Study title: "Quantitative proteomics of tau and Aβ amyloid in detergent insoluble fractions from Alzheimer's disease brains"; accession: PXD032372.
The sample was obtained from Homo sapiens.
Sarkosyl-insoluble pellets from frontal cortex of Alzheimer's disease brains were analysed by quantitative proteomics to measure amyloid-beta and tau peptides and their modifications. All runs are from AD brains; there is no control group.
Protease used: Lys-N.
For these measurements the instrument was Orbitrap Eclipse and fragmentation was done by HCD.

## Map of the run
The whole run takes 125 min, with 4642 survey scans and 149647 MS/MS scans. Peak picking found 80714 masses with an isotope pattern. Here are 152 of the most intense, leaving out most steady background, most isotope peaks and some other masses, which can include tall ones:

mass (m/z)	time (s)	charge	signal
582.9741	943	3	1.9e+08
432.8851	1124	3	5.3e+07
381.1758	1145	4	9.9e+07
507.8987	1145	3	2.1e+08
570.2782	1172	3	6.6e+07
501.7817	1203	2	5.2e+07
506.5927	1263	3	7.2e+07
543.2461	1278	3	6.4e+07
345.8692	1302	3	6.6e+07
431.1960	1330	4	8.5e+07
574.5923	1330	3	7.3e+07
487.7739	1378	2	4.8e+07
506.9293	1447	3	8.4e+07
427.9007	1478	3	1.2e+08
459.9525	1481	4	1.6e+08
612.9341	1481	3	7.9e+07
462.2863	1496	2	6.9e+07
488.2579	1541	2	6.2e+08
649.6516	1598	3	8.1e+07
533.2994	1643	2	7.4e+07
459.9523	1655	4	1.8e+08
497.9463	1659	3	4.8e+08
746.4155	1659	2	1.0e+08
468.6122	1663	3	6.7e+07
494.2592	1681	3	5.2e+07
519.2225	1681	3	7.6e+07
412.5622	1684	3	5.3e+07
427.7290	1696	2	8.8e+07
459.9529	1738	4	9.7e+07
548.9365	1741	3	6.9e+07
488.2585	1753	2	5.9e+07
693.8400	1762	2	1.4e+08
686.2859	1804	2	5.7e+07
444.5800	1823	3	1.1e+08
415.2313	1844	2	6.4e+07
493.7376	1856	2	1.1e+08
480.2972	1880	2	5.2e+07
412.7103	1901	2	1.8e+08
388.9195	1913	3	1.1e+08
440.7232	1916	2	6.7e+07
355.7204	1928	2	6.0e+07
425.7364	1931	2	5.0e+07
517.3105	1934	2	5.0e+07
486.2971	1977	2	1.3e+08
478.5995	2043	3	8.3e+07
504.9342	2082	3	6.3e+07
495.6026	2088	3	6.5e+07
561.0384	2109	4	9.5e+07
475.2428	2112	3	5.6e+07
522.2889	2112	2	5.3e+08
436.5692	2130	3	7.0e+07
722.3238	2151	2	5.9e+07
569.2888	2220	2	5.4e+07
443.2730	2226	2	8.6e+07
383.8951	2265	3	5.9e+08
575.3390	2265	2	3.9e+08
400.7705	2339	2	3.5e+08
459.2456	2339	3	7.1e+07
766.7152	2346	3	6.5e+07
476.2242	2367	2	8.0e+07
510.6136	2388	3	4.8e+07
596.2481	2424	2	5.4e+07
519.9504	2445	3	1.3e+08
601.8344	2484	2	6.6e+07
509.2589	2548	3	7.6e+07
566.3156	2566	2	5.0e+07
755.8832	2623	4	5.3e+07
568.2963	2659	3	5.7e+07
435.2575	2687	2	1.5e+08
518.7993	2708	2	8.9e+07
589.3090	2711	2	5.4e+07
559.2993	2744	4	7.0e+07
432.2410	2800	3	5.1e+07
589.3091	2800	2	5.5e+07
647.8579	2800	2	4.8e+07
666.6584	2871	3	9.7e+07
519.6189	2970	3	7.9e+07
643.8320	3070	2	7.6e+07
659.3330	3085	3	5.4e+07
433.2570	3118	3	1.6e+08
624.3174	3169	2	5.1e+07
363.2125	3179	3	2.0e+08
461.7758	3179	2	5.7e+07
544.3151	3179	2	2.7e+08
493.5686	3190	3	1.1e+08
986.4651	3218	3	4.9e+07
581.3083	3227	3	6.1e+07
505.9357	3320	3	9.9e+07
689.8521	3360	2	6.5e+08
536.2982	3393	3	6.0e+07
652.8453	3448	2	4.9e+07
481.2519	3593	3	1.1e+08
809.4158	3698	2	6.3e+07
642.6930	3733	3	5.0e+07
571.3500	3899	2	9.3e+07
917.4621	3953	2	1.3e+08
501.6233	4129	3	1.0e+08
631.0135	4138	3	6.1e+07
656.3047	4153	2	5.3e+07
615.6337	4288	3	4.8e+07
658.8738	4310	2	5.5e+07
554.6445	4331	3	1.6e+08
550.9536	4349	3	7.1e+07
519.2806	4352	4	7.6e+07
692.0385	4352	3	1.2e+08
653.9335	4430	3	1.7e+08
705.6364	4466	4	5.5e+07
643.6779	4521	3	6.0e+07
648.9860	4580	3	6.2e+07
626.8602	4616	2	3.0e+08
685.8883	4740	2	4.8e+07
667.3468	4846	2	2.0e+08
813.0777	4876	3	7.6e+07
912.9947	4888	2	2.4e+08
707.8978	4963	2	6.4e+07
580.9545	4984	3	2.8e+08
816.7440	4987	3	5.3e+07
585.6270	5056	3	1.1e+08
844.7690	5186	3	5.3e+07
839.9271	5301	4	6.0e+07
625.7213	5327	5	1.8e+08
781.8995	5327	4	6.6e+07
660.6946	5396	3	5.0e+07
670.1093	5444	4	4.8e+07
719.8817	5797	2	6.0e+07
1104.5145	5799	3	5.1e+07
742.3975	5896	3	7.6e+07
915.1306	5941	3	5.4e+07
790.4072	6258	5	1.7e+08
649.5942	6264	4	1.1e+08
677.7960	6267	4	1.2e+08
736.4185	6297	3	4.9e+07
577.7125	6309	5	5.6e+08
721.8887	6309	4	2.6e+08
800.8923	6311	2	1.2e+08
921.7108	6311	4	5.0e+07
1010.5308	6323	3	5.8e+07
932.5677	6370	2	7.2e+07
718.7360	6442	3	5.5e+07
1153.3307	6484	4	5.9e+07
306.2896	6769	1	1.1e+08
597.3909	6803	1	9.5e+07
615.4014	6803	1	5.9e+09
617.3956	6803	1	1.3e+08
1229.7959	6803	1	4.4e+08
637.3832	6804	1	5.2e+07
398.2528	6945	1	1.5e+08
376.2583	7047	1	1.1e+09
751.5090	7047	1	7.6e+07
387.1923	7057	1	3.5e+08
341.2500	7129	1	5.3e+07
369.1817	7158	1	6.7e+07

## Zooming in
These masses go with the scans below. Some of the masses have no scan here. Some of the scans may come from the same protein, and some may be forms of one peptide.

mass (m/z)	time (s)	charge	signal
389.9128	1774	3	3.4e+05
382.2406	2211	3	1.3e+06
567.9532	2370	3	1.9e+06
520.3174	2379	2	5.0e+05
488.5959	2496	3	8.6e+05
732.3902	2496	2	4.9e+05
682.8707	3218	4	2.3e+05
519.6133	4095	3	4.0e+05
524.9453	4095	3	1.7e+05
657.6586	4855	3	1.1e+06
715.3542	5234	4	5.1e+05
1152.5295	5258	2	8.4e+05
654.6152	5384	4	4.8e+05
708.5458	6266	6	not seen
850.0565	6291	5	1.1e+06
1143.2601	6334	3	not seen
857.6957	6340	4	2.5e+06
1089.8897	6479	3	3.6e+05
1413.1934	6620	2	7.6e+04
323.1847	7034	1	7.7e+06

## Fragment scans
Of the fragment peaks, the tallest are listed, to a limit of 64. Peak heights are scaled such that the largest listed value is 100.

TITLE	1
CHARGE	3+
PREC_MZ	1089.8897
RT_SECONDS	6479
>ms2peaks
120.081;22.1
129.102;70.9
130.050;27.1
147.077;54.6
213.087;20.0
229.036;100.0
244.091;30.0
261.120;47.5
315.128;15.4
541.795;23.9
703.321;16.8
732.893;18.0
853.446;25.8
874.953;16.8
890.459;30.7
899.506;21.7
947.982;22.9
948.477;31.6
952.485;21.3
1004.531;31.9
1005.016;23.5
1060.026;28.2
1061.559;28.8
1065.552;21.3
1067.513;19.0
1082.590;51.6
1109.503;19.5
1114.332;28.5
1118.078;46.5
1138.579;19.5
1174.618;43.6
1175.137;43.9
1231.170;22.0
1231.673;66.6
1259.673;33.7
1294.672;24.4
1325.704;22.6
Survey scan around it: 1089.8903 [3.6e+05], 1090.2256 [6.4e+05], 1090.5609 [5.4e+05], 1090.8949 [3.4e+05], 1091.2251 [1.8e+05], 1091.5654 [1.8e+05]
Matches:
1. KTPGRAGTEALPDGLSVEDILNLLGMESAANQ 90%
Protein: Secretogranin-2 (SCG2, P13521)
Peak identities: y1-17 at 130.05; y1 at 147.08; int(PD) at 213.09; y2-17 at 244.09; y2 at 261.12; y3-17 at 315.13; b11^2 at 541.80; b15^2 at 732.89; b18^2 at 890.46; b19^2 at 947.98; b19^2 isotope at 948.48; b10-17 at 952.49; b20^2 at 1004.53; b11-17 at 1065.55; b11 at 1082.59; b22^2 at 1118.08; b23^2 at 1174.62; b24^2 at 1231.17; b25^2 at 1259.67; b13 at 1294.67

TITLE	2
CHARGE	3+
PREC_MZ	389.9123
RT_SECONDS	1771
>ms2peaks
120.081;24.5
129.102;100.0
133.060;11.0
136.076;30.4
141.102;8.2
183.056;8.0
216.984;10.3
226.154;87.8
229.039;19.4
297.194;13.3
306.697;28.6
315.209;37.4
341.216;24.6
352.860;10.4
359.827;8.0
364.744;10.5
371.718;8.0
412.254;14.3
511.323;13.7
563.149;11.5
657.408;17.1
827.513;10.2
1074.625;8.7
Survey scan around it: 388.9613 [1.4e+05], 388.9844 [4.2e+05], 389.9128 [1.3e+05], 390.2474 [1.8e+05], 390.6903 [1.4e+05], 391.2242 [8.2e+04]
Matches:
1. KKFGPVVAPKP 90%
Protein: Zyxin (ZYX, Q15942)
Peak identities: imm(F) at 120.08; b2^2 at 129.10; y2-18 at 226.15; y3 at 341.22; y4 at 412.25; y5 at 511.32; b6 at 657.41; b8 at 827.51

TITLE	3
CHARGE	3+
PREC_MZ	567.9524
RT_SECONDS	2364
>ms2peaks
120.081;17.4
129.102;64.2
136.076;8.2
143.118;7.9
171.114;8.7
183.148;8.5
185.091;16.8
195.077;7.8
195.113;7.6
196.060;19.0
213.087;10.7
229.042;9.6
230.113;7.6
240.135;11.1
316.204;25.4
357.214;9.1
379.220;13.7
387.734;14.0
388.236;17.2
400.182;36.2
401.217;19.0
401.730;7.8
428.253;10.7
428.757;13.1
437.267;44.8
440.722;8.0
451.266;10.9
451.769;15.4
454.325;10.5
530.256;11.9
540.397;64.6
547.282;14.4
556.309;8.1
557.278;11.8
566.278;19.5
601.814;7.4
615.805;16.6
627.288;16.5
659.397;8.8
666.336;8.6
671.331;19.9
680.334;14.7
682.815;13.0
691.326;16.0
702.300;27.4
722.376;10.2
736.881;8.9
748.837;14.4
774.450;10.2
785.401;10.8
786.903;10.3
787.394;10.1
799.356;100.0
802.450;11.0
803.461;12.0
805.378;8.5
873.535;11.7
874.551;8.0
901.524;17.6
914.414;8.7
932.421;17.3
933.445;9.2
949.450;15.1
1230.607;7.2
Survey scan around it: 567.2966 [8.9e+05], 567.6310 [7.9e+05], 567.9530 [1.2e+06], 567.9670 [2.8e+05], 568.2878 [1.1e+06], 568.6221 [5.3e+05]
Matches:
1. KEVAQDC[Carbamidomethyl]TKAVELNP 99%
Protein: Mitochondrial import receptor subunit TOM70 (TOMM70, O94826)
Peak identities: y2-17 at 213.09; y2 at 230.11; b2-18 at 240.14; b3 at 357.21; b4 at 428.25; b5 at 556.31; b10-18^2 at 557.28; b10^2 at 566.28; b11^2 at 615.81; b6 at 671.33; b12^2 at 680.33; b13^2 at 736.88; y14^2 at 787.39; b8-18 at 914.41; b8 at 932.42; b11 at 1230.61

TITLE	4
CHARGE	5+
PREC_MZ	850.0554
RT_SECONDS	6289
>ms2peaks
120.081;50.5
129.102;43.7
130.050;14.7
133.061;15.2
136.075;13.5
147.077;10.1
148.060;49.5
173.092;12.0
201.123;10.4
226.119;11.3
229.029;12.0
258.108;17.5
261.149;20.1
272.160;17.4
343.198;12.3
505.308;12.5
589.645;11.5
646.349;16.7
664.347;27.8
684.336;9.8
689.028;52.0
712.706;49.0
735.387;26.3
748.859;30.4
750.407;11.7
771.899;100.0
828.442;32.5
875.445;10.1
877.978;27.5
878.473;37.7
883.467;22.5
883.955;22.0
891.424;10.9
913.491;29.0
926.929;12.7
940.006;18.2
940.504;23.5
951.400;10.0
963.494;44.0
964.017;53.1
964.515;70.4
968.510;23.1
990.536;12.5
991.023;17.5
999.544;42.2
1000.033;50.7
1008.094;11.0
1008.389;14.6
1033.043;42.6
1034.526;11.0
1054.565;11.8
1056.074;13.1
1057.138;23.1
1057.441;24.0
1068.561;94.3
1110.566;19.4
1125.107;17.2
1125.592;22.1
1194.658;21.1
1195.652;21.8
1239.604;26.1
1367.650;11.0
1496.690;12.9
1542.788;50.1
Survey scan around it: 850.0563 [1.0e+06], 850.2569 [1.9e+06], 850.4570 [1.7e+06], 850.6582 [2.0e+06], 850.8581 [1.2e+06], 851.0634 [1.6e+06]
Matches:
1. KAQTAPNKDVQREIADLGEALATAVIPQWQKDELRETL 90%
Protein: Alanine--tRNA ligase, cytoplasmic (AARS1, P49588)
Peak identities: int(TA) at 173.09; int(PQ) at 226.12; int(GEA) at 258.11; int(TAV) at 272.16; int(KDV) at 343.20; b19^3 at 689.03; b20^3 at 712.71; b21^3 at 750.41; y12^2 at 771.90; y13^2 at 828.44; y7 at 875.45; y14^2 at 877.98; y14^2 isotope at 878.47; b16^2 at 883.47; y15^2 at 913.49; b17^2 at 940.01; b17^2 isotope at 940.50; y16^2 at 964.02; y16^2 isotope at 964.52; b18^2 at 968.51; y17-18^2 at 990.54; y17-17^2 at 991.02; y17^2 at 999.54; b19^2 at 1033.04; y18^2 at 1056.07; b20^2 at 1068.56; b21^2 at 1125.11; y12 at 1542.79
Likely interfering peptide: KLC[Carbamidomethyl]YVALDFEQEMATAASSSSLE (3+), giving y1 at 148.06; b5 at 664.35; b6 at 735.39; b8 at 963.49; b9 at 1110.57; b10 at 1239.60

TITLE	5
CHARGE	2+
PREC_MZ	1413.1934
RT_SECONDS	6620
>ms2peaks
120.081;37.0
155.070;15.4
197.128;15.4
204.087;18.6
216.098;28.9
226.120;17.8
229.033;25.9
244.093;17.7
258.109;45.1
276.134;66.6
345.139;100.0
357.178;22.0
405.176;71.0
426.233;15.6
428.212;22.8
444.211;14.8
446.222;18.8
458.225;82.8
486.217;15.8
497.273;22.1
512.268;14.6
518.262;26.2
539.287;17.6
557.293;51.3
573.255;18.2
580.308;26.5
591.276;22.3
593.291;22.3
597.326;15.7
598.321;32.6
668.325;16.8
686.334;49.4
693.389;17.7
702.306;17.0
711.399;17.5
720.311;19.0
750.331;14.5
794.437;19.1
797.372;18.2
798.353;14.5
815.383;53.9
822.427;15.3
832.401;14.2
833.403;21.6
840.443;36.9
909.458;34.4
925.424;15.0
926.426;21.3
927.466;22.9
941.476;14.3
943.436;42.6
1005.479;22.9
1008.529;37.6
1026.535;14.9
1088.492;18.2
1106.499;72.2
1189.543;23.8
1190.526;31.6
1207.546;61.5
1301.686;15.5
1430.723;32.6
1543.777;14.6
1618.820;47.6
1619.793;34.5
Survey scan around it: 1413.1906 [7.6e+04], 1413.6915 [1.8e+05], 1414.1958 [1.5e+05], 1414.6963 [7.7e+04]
Matches:
1. TNEIVEEQYTPQSLATLESVFQELG 90%
Protein: Secretogranin-2 (SCG2, P13521)
Peak identities: imm(F) at 120.08; b2 at 216.10; int(PQ) at 226.12; int(NE) at 244.09; int(EQ) at 258.11; int(FQ) at 276.13; b3 at 345.14; int(NEI) at 357.18; int(FQE) at 405.18; int(PQSL) at 426.23; y4-18 at 428.21; y4 at 446.22; b4 at 458.23; int(VEEQ) at 486.22; int(PQSLA) at 497.27; int(FQEL) at 518.26; b5-18 at 539.29; b5 at 557.29; y5 at 593.29; int(PQSLAT) at 598.32; b6-18 at 668.33; b6 at 686.33; b7-18 at 797.37; b7-17 at 798.35; b7 at 815.38; b8-18 at 925.42; b8 at 943.44; b9-18 at 1088.49; b9 at 1106.50; b10-18 at 1189.54; b10-17 at 1190.53; b10 at 1207.55; y15 at 1618.82

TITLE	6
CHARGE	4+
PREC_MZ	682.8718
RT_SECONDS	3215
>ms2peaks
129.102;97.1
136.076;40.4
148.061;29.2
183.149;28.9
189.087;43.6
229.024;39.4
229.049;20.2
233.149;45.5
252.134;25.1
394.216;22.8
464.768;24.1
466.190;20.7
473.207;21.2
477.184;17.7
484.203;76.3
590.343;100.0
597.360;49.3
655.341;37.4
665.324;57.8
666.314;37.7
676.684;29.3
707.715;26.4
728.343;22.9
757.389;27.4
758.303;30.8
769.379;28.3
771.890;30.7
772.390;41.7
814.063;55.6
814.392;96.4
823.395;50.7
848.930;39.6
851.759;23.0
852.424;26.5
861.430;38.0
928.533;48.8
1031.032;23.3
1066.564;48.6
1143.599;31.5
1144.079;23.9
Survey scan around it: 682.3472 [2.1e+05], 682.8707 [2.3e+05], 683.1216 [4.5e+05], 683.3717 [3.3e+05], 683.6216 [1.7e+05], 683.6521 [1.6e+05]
Matches:
1. KQHPVPPPAQNQNQVRSPGAPGPLTL 60%
Protein: Zyxin (ZYX, Q15942), if the peptide is right
Peak identities: y2 at 233.15; int(PGP) at 252.13; b3 at 394.22; b5 at 590.34; y6 at 597.36; b19^2 at 1031.03; b20^2 at 1066.56; b22^2 at 1143.60

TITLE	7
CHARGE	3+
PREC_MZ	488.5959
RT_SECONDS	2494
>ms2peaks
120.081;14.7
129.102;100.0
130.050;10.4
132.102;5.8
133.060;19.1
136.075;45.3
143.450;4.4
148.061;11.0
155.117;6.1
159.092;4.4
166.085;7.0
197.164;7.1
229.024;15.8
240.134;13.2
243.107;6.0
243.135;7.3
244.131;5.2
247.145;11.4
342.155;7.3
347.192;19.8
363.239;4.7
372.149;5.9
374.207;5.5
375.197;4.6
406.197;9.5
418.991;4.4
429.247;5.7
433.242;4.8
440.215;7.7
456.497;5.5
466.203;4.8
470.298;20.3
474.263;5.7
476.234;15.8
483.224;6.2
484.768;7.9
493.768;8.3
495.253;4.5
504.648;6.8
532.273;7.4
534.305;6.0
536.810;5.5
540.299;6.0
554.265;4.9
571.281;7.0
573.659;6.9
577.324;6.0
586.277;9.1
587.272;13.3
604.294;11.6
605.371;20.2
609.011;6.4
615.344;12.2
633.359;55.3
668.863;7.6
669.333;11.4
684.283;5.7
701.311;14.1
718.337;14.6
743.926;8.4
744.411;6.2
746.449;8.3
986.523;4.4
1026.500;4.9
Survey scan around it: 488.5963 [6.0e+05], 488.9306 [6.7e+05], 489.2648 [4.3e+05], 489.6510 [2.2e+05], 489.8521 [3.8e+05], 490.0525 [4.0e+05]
Matches:
1. KVLEYLNQEKAE 99%
Protein: Secretogranin-2 (SCG2, P13521)
Peak identities: y1-18 at 130.05; imm(Y) at 136.08; y1 at 148.06; y3 at 347.19; int(NQE) at 372.15; int(LEY) at 406.20; b4 at 470.30; y4 at 476.23; y5-18 at 586.28; y5-17 at 587.27; y5 at 604.29; b5-18 at 615.34; b5 at 633.36; y6-17 at 701.31; y6 at 718.34; b6 at 746.45

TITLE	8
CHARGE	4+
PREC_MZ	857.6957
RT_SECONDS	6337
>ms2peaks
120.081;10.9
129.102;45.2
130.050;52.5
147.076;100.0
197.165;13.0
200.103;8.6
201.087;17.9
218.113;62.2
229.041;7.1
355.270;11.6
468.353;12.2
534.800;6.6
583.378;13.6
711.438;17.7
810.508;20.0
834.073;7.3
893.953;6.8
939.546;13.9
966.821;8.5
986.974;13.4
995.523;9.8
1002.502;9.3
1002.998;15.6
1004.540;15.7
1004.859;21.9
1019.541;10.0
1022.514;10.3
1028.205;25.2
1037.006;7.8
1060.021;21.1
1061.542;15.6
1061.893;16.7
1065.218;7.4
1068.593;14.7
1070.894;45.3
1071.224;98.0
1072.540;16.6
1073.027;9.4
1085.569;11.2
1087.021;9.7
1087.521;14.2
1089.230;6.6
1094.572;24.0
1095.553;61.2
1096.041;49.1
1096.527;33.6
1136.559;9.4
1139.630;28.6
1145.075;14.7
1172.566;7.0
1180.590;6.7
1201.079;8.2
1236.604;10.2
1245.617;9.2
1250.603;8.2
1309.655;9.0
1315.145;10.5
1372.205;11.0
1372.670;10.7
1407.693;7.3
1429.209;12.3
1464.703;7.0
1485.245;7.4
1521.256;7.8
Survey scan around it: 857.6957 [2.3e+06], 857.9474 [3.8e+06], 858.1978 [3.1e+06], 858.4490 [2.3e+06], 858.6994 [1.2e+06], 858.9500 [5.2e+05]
Matches:
1. KILLDQVEEAVADFDEC[Carbamidomethyl]IRLRPESALAQAQ 99%
Protein: Mitochondrial import receptor subunit TOM70 (TOMM70, O94826)
Peak identities: imm(F) at 120.08; y1-17 at 130.05; y1 at 147.08; y2-18 at 200.10; y2-17 at 201.09; y2 at 218.11; b3 at 355.27; b4 at 468.35; b9^2 at 534.80; b5 at 583.38; b6 at 711.44; b7 at 810.51; b8 at 939.55; b25^3 at 966.82; y17^2 at 1002.50; y17^2 isotope at 1003.00; b26^3 at 1004.54; b27^3 at 1028.21; y18^2 at 1060.02; b9 at 1068.59; b28^3 at 1070.89; b28^3 isotope at 1071.22; y19-17^2 at 1087.02; y19-17^2 isotope at 1087.52; b29^3 at 1094.57; y19^2 at 1095.55; y20-17^2 at 1136.56; b10 at 1139.63; y20^2 at 1145.08; y21^2 at 1180.59; y22-17^2 at 1236.60; y23^2 at 1309.66

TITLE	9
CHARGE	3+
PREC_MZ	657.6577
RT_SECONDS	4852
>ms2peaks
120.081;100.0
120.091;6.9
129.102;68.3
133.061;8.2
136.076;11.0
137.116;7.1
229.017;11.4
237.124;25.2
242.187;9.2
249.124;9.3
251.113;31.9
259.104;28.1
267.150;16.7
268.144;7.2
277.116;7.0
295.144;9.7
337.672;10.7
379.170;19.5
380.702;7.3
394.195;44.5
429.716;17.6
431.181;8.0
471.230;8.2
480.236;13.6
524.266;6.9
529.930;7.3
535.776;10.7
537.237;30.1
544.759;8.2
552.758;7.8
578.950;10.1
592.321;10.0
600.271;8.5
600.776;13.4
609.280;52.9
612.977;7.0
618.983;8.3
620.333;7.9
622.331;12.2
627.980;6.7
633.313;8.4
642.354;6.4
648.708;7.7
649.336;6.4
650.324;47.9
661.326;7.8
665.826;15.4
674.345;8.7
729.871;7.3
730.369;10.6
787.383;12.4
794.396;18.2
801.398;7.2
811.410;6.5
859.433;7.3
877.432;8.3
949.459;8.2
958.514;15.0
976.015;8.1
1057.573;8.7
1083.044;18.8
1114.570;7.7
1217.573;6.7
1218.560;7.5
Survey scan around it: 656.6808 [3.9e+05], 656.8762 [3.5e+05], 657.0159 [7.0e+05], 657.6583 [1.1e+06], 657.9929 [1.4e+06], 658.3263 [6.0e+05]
Matches:
1. [Acetyl]-AHQTGIHATEELKEFFA 99%
Protein: Twinfilin-2 (TWF2, Q6IBS0)
Peak identities: imm(F) at 120.08; y2 at 237.12; int(LK) at 242.19; int(EF-28) at 249.12; b2 at 251.11; int(FF-28) at 267.15; int(EF) at 277.12; int(FF) at 295.14; b3 at 379.17; b7^2 at 394.20; b8^2 at 429.72; b9-18^2 at 471.23; b9^2 at 480.24; b5 at 537.24; b10^2 at 544.76; b11-18^2 at 600.27; b11-17^2 at 600.78; b11^2 at 609.28; a6 at 622.33; b6 at 650.32; y11^2 at 661.33; b12^2 at 665.83; b13^2 at 729.87; b13^2 isotope at 730.37; b7 at 787.38; b14^2 at 794.40

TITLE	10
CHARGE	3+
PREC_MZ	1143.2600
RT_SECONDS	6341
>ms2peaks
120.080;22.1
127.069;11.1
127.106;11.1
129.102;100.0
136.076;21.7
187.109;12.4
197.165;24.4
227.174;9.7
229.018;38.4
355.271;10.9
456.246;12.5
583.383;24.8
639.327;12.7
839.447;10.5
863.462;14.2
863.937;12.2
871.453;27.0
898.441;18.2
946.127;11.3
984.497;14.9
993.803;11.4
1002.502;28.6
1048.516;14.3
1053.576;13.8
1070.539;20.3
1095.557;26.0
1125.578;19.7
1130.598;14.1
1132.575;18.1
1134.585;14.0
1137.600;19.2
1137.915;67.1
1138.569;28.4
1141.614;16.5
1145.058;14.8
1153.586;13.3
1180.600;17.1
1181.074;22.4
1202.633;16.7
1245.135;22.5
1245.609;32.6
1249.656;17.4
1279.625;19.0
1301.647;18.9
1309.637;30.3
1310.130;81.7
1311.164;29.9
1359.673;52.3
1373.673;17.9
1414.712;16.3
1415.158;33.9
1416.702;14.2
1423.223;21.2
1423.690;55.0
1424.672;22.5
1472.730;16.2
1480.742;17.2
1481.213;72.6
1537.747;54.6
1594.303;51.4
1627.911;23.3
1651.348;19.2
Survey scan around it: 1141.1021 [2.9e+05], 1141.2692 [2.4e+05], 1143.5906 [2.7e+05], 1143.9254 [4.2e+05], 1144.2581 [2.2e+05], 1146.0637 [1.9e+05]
Same neutral mass as scan 8, at another charge and at about the same time. Shared peaks include scan 8's b3, b5, y17^2, y20^2, y21^2 and y23^2.
Matches:
1. KILLDQVEEAVADFDEC[Carbamidomethyl]IRLRPESALAQAQ 90%
Protein: Mitochondrial import receptor subunit TOM70 (TOMM70, O94826)
Peak identities: imm(F) at 120.08; b3 at 355.27; b5 at 583.38; y15^2 at 871.45; y17^2 at 1002.50; y10 at 1070.54; p-17^3 at 1137.60; y20^2 at 1145.06; y21^2 at 1180.60; y23^2 at 1309.64; y23^2 isotope at 1310.13

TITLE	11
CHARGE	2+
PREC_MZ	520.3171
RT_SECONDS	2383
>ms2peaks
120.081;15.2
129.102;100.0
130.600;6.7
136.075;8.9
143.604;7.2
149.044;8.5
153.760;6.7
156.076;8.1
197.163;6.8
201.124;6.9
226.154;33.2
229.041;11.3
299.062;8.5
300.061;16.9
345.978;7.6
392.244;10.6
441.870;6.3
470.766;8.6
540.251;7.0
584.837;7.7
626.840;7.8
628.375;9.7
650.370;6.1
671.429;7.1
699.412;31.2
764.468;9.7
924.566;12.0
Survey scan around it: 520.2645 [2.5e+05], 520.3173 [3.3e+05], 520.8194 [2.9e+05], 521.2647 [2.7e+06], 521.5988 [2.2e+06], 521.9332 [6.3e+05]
Matches:
1. KFGPVVAPKP 90%
Protein: Zyxin (ZYX, Q15942)
Peak identities: imm(F) at 120.08; y2-18 at 226.15; b6 at 628.38; b7 at 699.41; y8 at 764.47; b9 at 924.57

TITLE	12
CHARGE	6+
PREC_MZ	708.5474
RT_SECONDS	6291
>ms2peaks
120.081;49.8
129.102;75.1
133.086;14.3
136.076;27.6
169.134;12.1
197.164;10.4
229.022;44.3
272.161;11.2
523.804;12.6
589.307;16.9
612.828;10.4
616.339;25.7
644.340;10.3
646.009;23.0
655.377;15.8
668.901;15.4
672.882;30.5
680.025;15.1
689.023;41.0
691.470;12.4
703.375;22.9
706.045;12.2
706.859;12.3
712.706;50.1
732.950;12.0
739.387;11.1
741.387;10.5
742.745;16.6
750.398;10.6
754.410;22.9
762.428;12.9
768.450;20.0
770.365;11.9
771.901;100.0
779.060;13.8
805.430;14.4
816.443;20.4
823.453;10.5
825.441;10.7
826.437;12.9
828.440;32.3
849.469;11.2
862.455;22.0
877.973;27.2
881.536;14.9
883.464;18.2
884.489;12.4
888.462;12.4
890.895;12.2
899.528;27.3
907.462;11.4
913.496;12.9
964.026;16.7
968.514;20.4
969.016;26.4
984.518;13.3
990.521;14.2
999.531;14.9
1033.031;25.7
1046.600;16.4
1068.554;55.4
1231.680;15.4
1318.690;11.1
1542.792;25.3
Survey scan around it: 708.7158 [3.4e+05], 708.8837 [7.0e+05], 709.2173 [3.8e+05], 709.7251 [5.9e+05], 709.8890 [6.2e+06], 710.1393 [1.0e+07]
The same neutral mass as scan 4, in a different charge state and at about the same time. Recurring here: that scan's b21^3, y12, y12^2, y13^2, y14^2, y15^2, y16^2 and y17^2.
Matches:
1. KAQTAPNKDVQREIADLGEALATAVIPQWQKDELRETL 90%
Protein: Alanine--tRNA ligase, cytoplasmic (AARS1, P49588)
Peak identities: int(TAV) at 272.16; b16^3 at 589.31; b18^3 at 646.01; b19^3 at 689.02; b20^3 at 712.71; b21^3 at 750.40; y12^2 at 771.90; y13^2 at 828.44; y14^2 at 877.97; b16^2 at 883.46; y15^2 at 913.50; y16^2 at 964.03; b18^2 at 968.51; b18^2 isotope at 969.02; y17-18^2 at 990.52; y17^2 at 999.53; b19^2 at 1033.03; b20^2 at 1068.55; y12 at 1542.79

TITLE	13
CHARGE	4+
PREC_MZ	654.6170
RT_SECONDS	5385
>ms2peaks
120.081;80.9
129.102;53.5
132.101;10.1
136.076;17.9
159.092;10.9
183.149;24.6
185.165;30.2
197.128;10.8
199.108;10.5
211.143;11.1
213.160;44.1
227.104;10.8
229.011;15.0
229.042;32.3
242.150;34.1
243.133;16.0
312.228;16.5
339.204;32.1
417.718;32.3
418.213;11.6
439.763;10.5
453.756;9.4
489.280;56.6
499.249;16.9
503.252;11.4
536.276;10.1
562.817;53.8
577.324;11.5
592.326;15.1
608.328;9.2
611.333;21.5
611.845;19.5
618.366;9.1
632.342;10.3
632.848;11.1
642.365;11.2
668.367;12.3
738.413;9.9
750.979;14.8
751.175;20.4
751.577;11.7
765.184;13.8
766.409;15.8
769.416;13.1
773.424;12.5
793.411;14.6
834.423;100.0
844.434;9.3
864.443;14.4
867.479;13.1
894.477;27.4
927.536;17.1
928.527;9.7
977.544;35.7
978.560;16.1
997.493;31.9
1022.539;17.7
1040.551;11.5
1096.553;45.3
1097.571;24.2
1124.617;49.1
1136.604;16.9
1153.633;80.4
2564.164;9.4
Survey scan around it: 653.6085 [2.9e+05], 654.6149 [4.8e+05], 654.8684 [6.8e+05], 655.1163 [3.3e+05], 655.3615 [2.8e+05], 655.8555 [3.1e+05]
Matches:
1. KHQTLQGLAFPLQPEAQRALQQL 90%
Protein: Twinfilin-2 (TWF2, Q6IBS0)
Peak identities: imm(F) at 120.08; y1 at 132.10; y2-18 at 242.15; y2-17 at 243.13; int(PLQ) at 339.20; b8^2 at 453.76; b9^2 at 489.28; b10^2 at 562.82; y10^2 at 577.32; b11^2 at 611.33; y11-18^2 at 632.34; y11-17^2 at 632.85; y8 at 927.54; b9 at 977.54; b18^2 at 1022.54; b10 at 1124.62; y10-17 at 1136.60; y10 at 1153.63

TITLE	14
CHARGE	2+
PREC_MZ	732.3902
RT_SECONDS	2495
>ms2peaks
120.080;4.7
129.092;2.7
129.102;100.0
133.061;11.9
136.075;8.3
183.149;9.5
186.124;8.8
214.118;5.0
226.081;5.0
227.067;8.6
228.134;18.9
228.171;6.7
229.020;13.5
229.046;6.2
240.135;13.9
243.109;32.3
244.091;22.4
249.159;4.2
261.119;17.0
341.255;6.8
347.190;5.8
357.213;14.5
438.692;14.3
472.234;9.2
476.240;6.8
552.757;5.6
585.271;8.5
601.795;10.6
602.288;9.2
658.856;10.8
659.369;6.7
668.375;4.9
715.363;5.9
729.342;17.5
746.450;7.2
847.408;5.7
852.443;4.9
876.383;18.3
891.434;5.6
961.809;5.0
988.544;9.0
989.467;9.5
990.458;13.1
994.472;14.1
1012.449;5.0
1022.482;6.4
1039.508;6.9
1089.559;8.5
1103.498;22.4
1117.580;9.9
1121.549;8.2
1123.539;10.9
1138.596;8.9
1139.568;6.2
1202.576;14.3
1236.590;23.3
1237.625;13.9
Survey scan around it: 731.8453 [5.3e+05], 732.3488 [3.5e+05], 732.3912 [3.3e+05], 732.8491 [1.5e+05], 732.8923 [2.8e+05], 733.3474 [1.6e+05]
The same neutral mass as scan 7, at another charge and at about the same time. Shared peaks include scan 7's b6, y3 and y4.
Matches:
1. KVLEYLNQEKAE 99%
Protein: Secretogranin-2 (SCG2, P13521)
Peak identities: imm(Y) at 136.08; b2 at 228.17; b3 at 341.26; y3 at 347.19; y4 at 476.24; b11^2 at 658.86; b6 at 746.45; b8 at 988.54; y8 at 994.47; b9 at 1117.58; y9 at 1123.54; y10 at 1236.59
Likely interfering peptide: KEVDEQM[Oxidation]LNVQN (2+), giving y1 at 133.06; y2 at 261.12; b3 at 357.21; b6 at 729.34; b9 at 1103.50; b10 at 1202.58

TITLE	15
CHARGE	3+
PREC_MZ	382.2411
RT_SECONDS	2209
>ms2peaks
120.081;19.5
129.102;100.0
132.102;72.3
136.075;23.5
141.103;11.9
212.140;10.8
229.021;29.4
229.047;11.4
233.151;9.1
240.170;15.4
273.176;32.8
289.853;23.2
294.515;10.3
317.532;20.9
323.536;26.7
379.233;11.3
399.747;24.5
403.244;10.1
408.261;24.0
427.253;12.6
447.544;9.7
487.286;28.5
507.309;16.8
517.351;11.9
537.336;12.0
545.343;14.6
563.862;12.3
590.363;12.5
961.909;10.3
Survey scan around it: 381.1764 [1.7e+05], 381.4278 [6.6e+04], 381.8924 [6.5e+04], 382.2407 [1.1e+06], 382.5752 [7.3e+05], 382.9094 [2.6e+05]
Matches:
1. KKYGLKPPTL 99%
Protein: Mitochondrial import receptor subunit TOM70 (TOMM70, O94826)
Peak identities: b2^2 at 129.10; y1 at 132.10; imm(Y) at 136.08; y2 at 233.15; b2-17 at 240.17; b7-17^2 at 399.75; b7^2 at 408.26; y4 at 427.25; b9^2 at 507.31; y5-18 at 537.34; b5 at 590.36

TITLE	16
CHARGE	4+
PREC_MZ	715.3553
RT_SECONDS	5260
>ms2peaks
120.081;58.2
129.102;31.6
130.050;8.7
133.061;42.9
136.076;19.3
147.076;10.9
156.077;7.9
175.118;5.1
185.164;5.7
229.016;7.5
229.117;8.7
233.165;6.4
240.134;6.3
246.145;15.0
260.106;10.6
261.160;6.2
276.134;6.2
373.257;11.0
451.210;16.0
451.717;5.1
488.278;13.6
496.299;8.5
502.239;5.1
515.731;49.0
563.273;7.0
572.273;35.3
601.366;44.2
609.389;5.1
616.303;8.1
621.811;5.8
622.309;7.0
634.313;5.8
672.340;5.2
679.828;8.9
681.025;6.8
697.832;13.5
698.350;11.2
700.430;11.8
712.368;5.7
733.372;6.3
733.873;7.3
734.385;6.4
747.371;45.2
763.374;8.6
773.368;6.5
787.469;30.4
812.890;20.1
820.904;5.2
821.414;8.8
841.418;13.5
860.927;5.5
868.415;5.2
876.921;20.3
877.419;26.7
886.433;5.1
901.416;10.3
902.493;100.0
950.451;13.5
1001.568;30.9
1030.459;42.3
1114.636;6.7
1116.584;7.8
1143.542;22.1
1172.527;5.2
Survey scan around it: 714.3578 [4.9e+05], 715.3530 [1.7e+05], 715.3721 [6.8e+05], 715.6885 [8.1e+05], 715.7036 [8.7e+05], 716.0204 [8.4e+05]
Matches:
1. KEFGGGHIKDELFGTVKDDLSFAGYQ 60%
Protein: Twinfilin-2 (TWF2, Q6IBS0), if the peptide is right
Peak identities: imm(F) at 120.08; y1-17 at 130.05; imm(Y) at 136.08; y1 at 147.08; b2-18 at 240.13; b5-17 at 502.24; y10-18^2 at 563.27; y10^2 at 572.27; y11^2 at 621.81; y11^2 isotope at 622.31; y12^2 at 672.34; y16-18^2 at 886.43; y10 at 1143.54

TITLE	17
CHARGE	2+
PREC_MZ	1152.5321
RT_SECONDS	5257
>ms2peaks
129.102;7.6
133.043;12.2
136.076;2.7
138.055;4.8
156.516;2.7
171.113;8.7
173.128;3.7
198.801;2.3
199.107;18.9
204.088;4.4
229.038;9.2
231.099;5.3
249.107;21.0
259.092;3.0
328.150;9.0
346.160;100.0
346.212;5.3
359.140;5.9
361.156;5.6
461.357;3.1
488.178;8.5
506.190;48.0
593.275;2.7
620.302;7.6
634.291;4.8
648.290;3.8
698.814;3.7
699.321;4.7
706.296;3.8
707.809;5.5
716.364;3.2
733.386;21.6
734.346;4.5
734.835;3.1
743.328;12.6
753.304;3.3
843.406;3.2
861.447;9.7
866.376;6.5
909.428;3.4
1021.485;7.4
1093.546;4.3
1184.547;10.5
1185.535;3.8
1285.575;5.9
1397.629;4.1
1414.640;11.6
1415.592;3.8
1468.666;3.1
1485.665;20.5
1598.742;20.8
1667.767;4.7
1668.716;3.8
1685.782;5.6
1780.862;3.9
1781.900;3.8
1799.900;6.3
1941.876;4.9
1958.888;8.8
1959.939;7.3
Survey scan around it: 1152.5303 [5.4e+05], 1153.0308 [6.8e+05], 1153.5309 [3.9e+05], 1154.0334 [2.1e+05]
Matches:
1. KYEQAIQC[Carbamidomethyl]YTEAISLC[Carbamidomethyl]PTE 99%
Protein: Mitochondrial import receptor subunit TOM70 (TOMM70, O94826)
Peak identities: imm(C(cam)) at 133.04; imm(Y) at 136.08; int(PT-28) at 171.11; int(PT) at 199.11; y2-18 at 231.10; y2 at 249.11; y3-18 at 328.15; y3 at 346.16; int(C[Carbamidomethyl]PT) at 359.14; int(SLC[Carbamidomethyl]) at 361.16; y4-18 at 488.18; y4 at 506.19; b5 at 620.30; b10-18^2 at 634.29; b11-18^2 at 698.81; b11-18^2 isotope at 699.32; y6 at 706.30; b11^2 at 707.81; b6-17 at 716.36; b6 at 733.39; b12-18^2 at 734.35; b12-17^2 at 734.84; b12^2 at 743.33; b14^2 at 843.41; b7 at 861.45; b8 at 1021.49; b9 at 1184.55; b10 at 1285.58; b11-17 at 1397.63; b11 at 1414.64; b12-17 at 1468.67; b12 at 1485.67; b13 at 1598.74; b14-18 at 1667.77; b14 at 1685.78; b15-18 at 1780.86; b16-17 at 1941.88; b16 at 1958.89

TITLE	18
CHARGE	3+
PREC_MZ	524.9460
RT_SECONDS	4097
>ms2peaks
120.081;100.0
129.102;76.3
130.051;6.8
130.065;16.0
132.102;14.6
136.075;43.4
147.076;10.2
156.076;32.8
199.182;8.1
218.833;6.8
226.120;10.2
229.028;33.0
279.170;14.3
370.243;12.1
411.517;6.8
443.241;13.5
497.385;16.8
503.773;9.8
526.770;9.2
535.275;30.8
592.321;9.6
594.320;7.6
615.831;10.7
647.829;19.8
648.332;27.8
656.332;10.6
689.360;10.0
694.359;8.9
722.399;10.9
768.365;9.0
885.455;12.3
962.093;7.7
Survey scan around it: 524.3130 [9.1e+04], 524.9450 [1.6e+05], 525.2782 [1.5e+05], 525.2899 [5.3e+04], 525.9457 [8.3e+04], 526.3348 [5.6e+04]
Matches:
1. KNREPLM[Oxidation]PSPQFI 90%
Protein: Mitochondrial import receptor subunit TOM70 (TOMM70, O94826)
Peak identities: imm(F) at 120.08; y1 at 132.10; b2-17 at 226.12; y2 at 279.17; b7^2 at 443.24; b9-17^2 at 526.77; b9^2 at 535.28; b11^2 at 647.83; b11^2 isotope at 648.33; b7 at 885.46

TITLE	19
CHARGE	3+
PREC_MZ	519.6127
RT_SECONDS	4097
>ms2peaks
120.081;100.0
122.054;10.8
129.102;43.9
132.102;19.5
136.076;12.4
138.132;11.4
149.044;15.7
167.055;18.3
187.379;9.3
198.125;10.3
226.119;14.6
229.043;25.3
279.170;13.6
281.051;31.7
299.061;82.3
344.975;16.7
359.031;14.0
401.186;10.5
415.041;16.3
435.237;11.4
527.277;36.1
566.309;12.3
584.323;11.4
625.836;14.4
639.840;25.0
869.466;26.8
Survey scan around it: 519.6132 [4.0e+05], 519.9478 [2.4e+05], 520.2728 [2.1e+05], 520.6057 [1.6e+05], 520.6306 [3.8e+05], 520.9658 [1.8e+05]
Compared with scan 18, this peptide measures about 16.00 Da lighter. The peaks in common include that scan's y1 and y2. Shifted by that mass, divided by the ion's charge: that scan's b7 to 869.47, b7^2 to 435.24, b9^2 to 527.28, b11^2 to 639.84.
Matches:
1. KNREPLMPSPQFI 90%
Protein: Mitochondrial import receptor subunit TOM70 (TOMM70, O94826)
Peak identities: imm(F) at 120.08; y1 at 132.10; b2-17 at 226.12; y2 at 279.17; b7^2 at 435.24; b9^2 at 527.28; b11^2 at 639.84; b7 at 869.47

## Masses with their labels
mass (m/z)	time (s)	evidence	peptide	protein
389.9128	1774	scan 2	KKFGPVVAPKP	ZYX
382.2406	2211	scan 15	KKYGLKPPTL	TOMM70
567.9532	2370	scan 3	KEVAQDC[Carbamidomethyl]TKAVELNP	TOMM70
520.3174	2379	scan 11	KFGPVVAPKP	ZYX
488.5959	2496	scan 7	KVLEYLNQEKAE	SCG2
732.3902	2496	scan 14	KVLEYLNQEKAE	SCG2
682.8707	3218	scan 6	KQHPVPPPAQNQNQVRSPGAPGPLTL (uncertain)	ZYX, if the peptide is right
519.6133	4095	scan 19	KNREPLMPSPQFI	TOMM70
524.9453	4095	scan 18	KNREPLM[Oxidation]PSPQFI	TOMM70
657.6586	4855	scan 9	[Acetyl]-AHQTGIHATEELKEFFA	TWF2
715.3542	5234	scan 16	KEFGGGHIKDELFGTVKDDLSFAGYQ (uncertain)	TWF2, if the peptide is right
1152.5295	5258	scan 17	KYEQAIQC[Carbamidomethyl]YTEAISLC[Carbamidomethyl]PTE	TOMM70
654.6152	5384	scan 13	KHQTLQGLAFPLQPEAQRALQQL	TWF2
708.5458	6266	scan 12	KAQTAPNKDVQREIADLGEALATAVIPQWQKDELRETL	AARS1
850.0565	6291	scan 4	KAQTAPNKDVQREIADLGEALATAVIPQWQKDELRETL	AARS1
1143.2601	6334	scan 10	KILLDQVEEAVADFDEC[Carbamidomethyl]IRLRPESALAQAQ	TOMM70
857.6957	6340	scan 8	KILLDQVEEAVADFDEC[Carbamidomethyl]IRLRPESALAQAQ	TOMM70
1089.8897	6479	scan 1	KTPGRAGTEALPDGLSVEDILNLLGMESAANQ	SCG2
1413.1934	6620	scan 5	TNEIVEEQYTPQSLATLESVFQELG	SCG2
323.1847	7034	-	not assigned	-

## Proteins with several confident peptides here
- Scans 1, 5, 7 and 14: 3 peptides of Secretogranin-2 (SCG2, P13521). These scans cover residues 182-206, 417-448 and 592-603 of its 617 residues.
- Scans 2 and 11: 2 peptides of Zyxin (ZYX, Q15942). These scans cover residues 24-34 of its 572 residues. Scan 6 may belong here too.
- Scans 3, 8, 10, 15, 17, 18 and 19: 5 peptides of Mitochondrial import receptor subunit TOM70 (TOMM70, O94826). These scans cover residues 129-147, 170-184, 245-257, 411-440 and 599-608 of its 608 residues.
- Scans 9 and 13: 2 peptides of Twinfilin-2 (TWF2, Q6IBS0). These scans cover residues 2-18 and 171-193 of its 349 residues. Scan 16 may belong here too.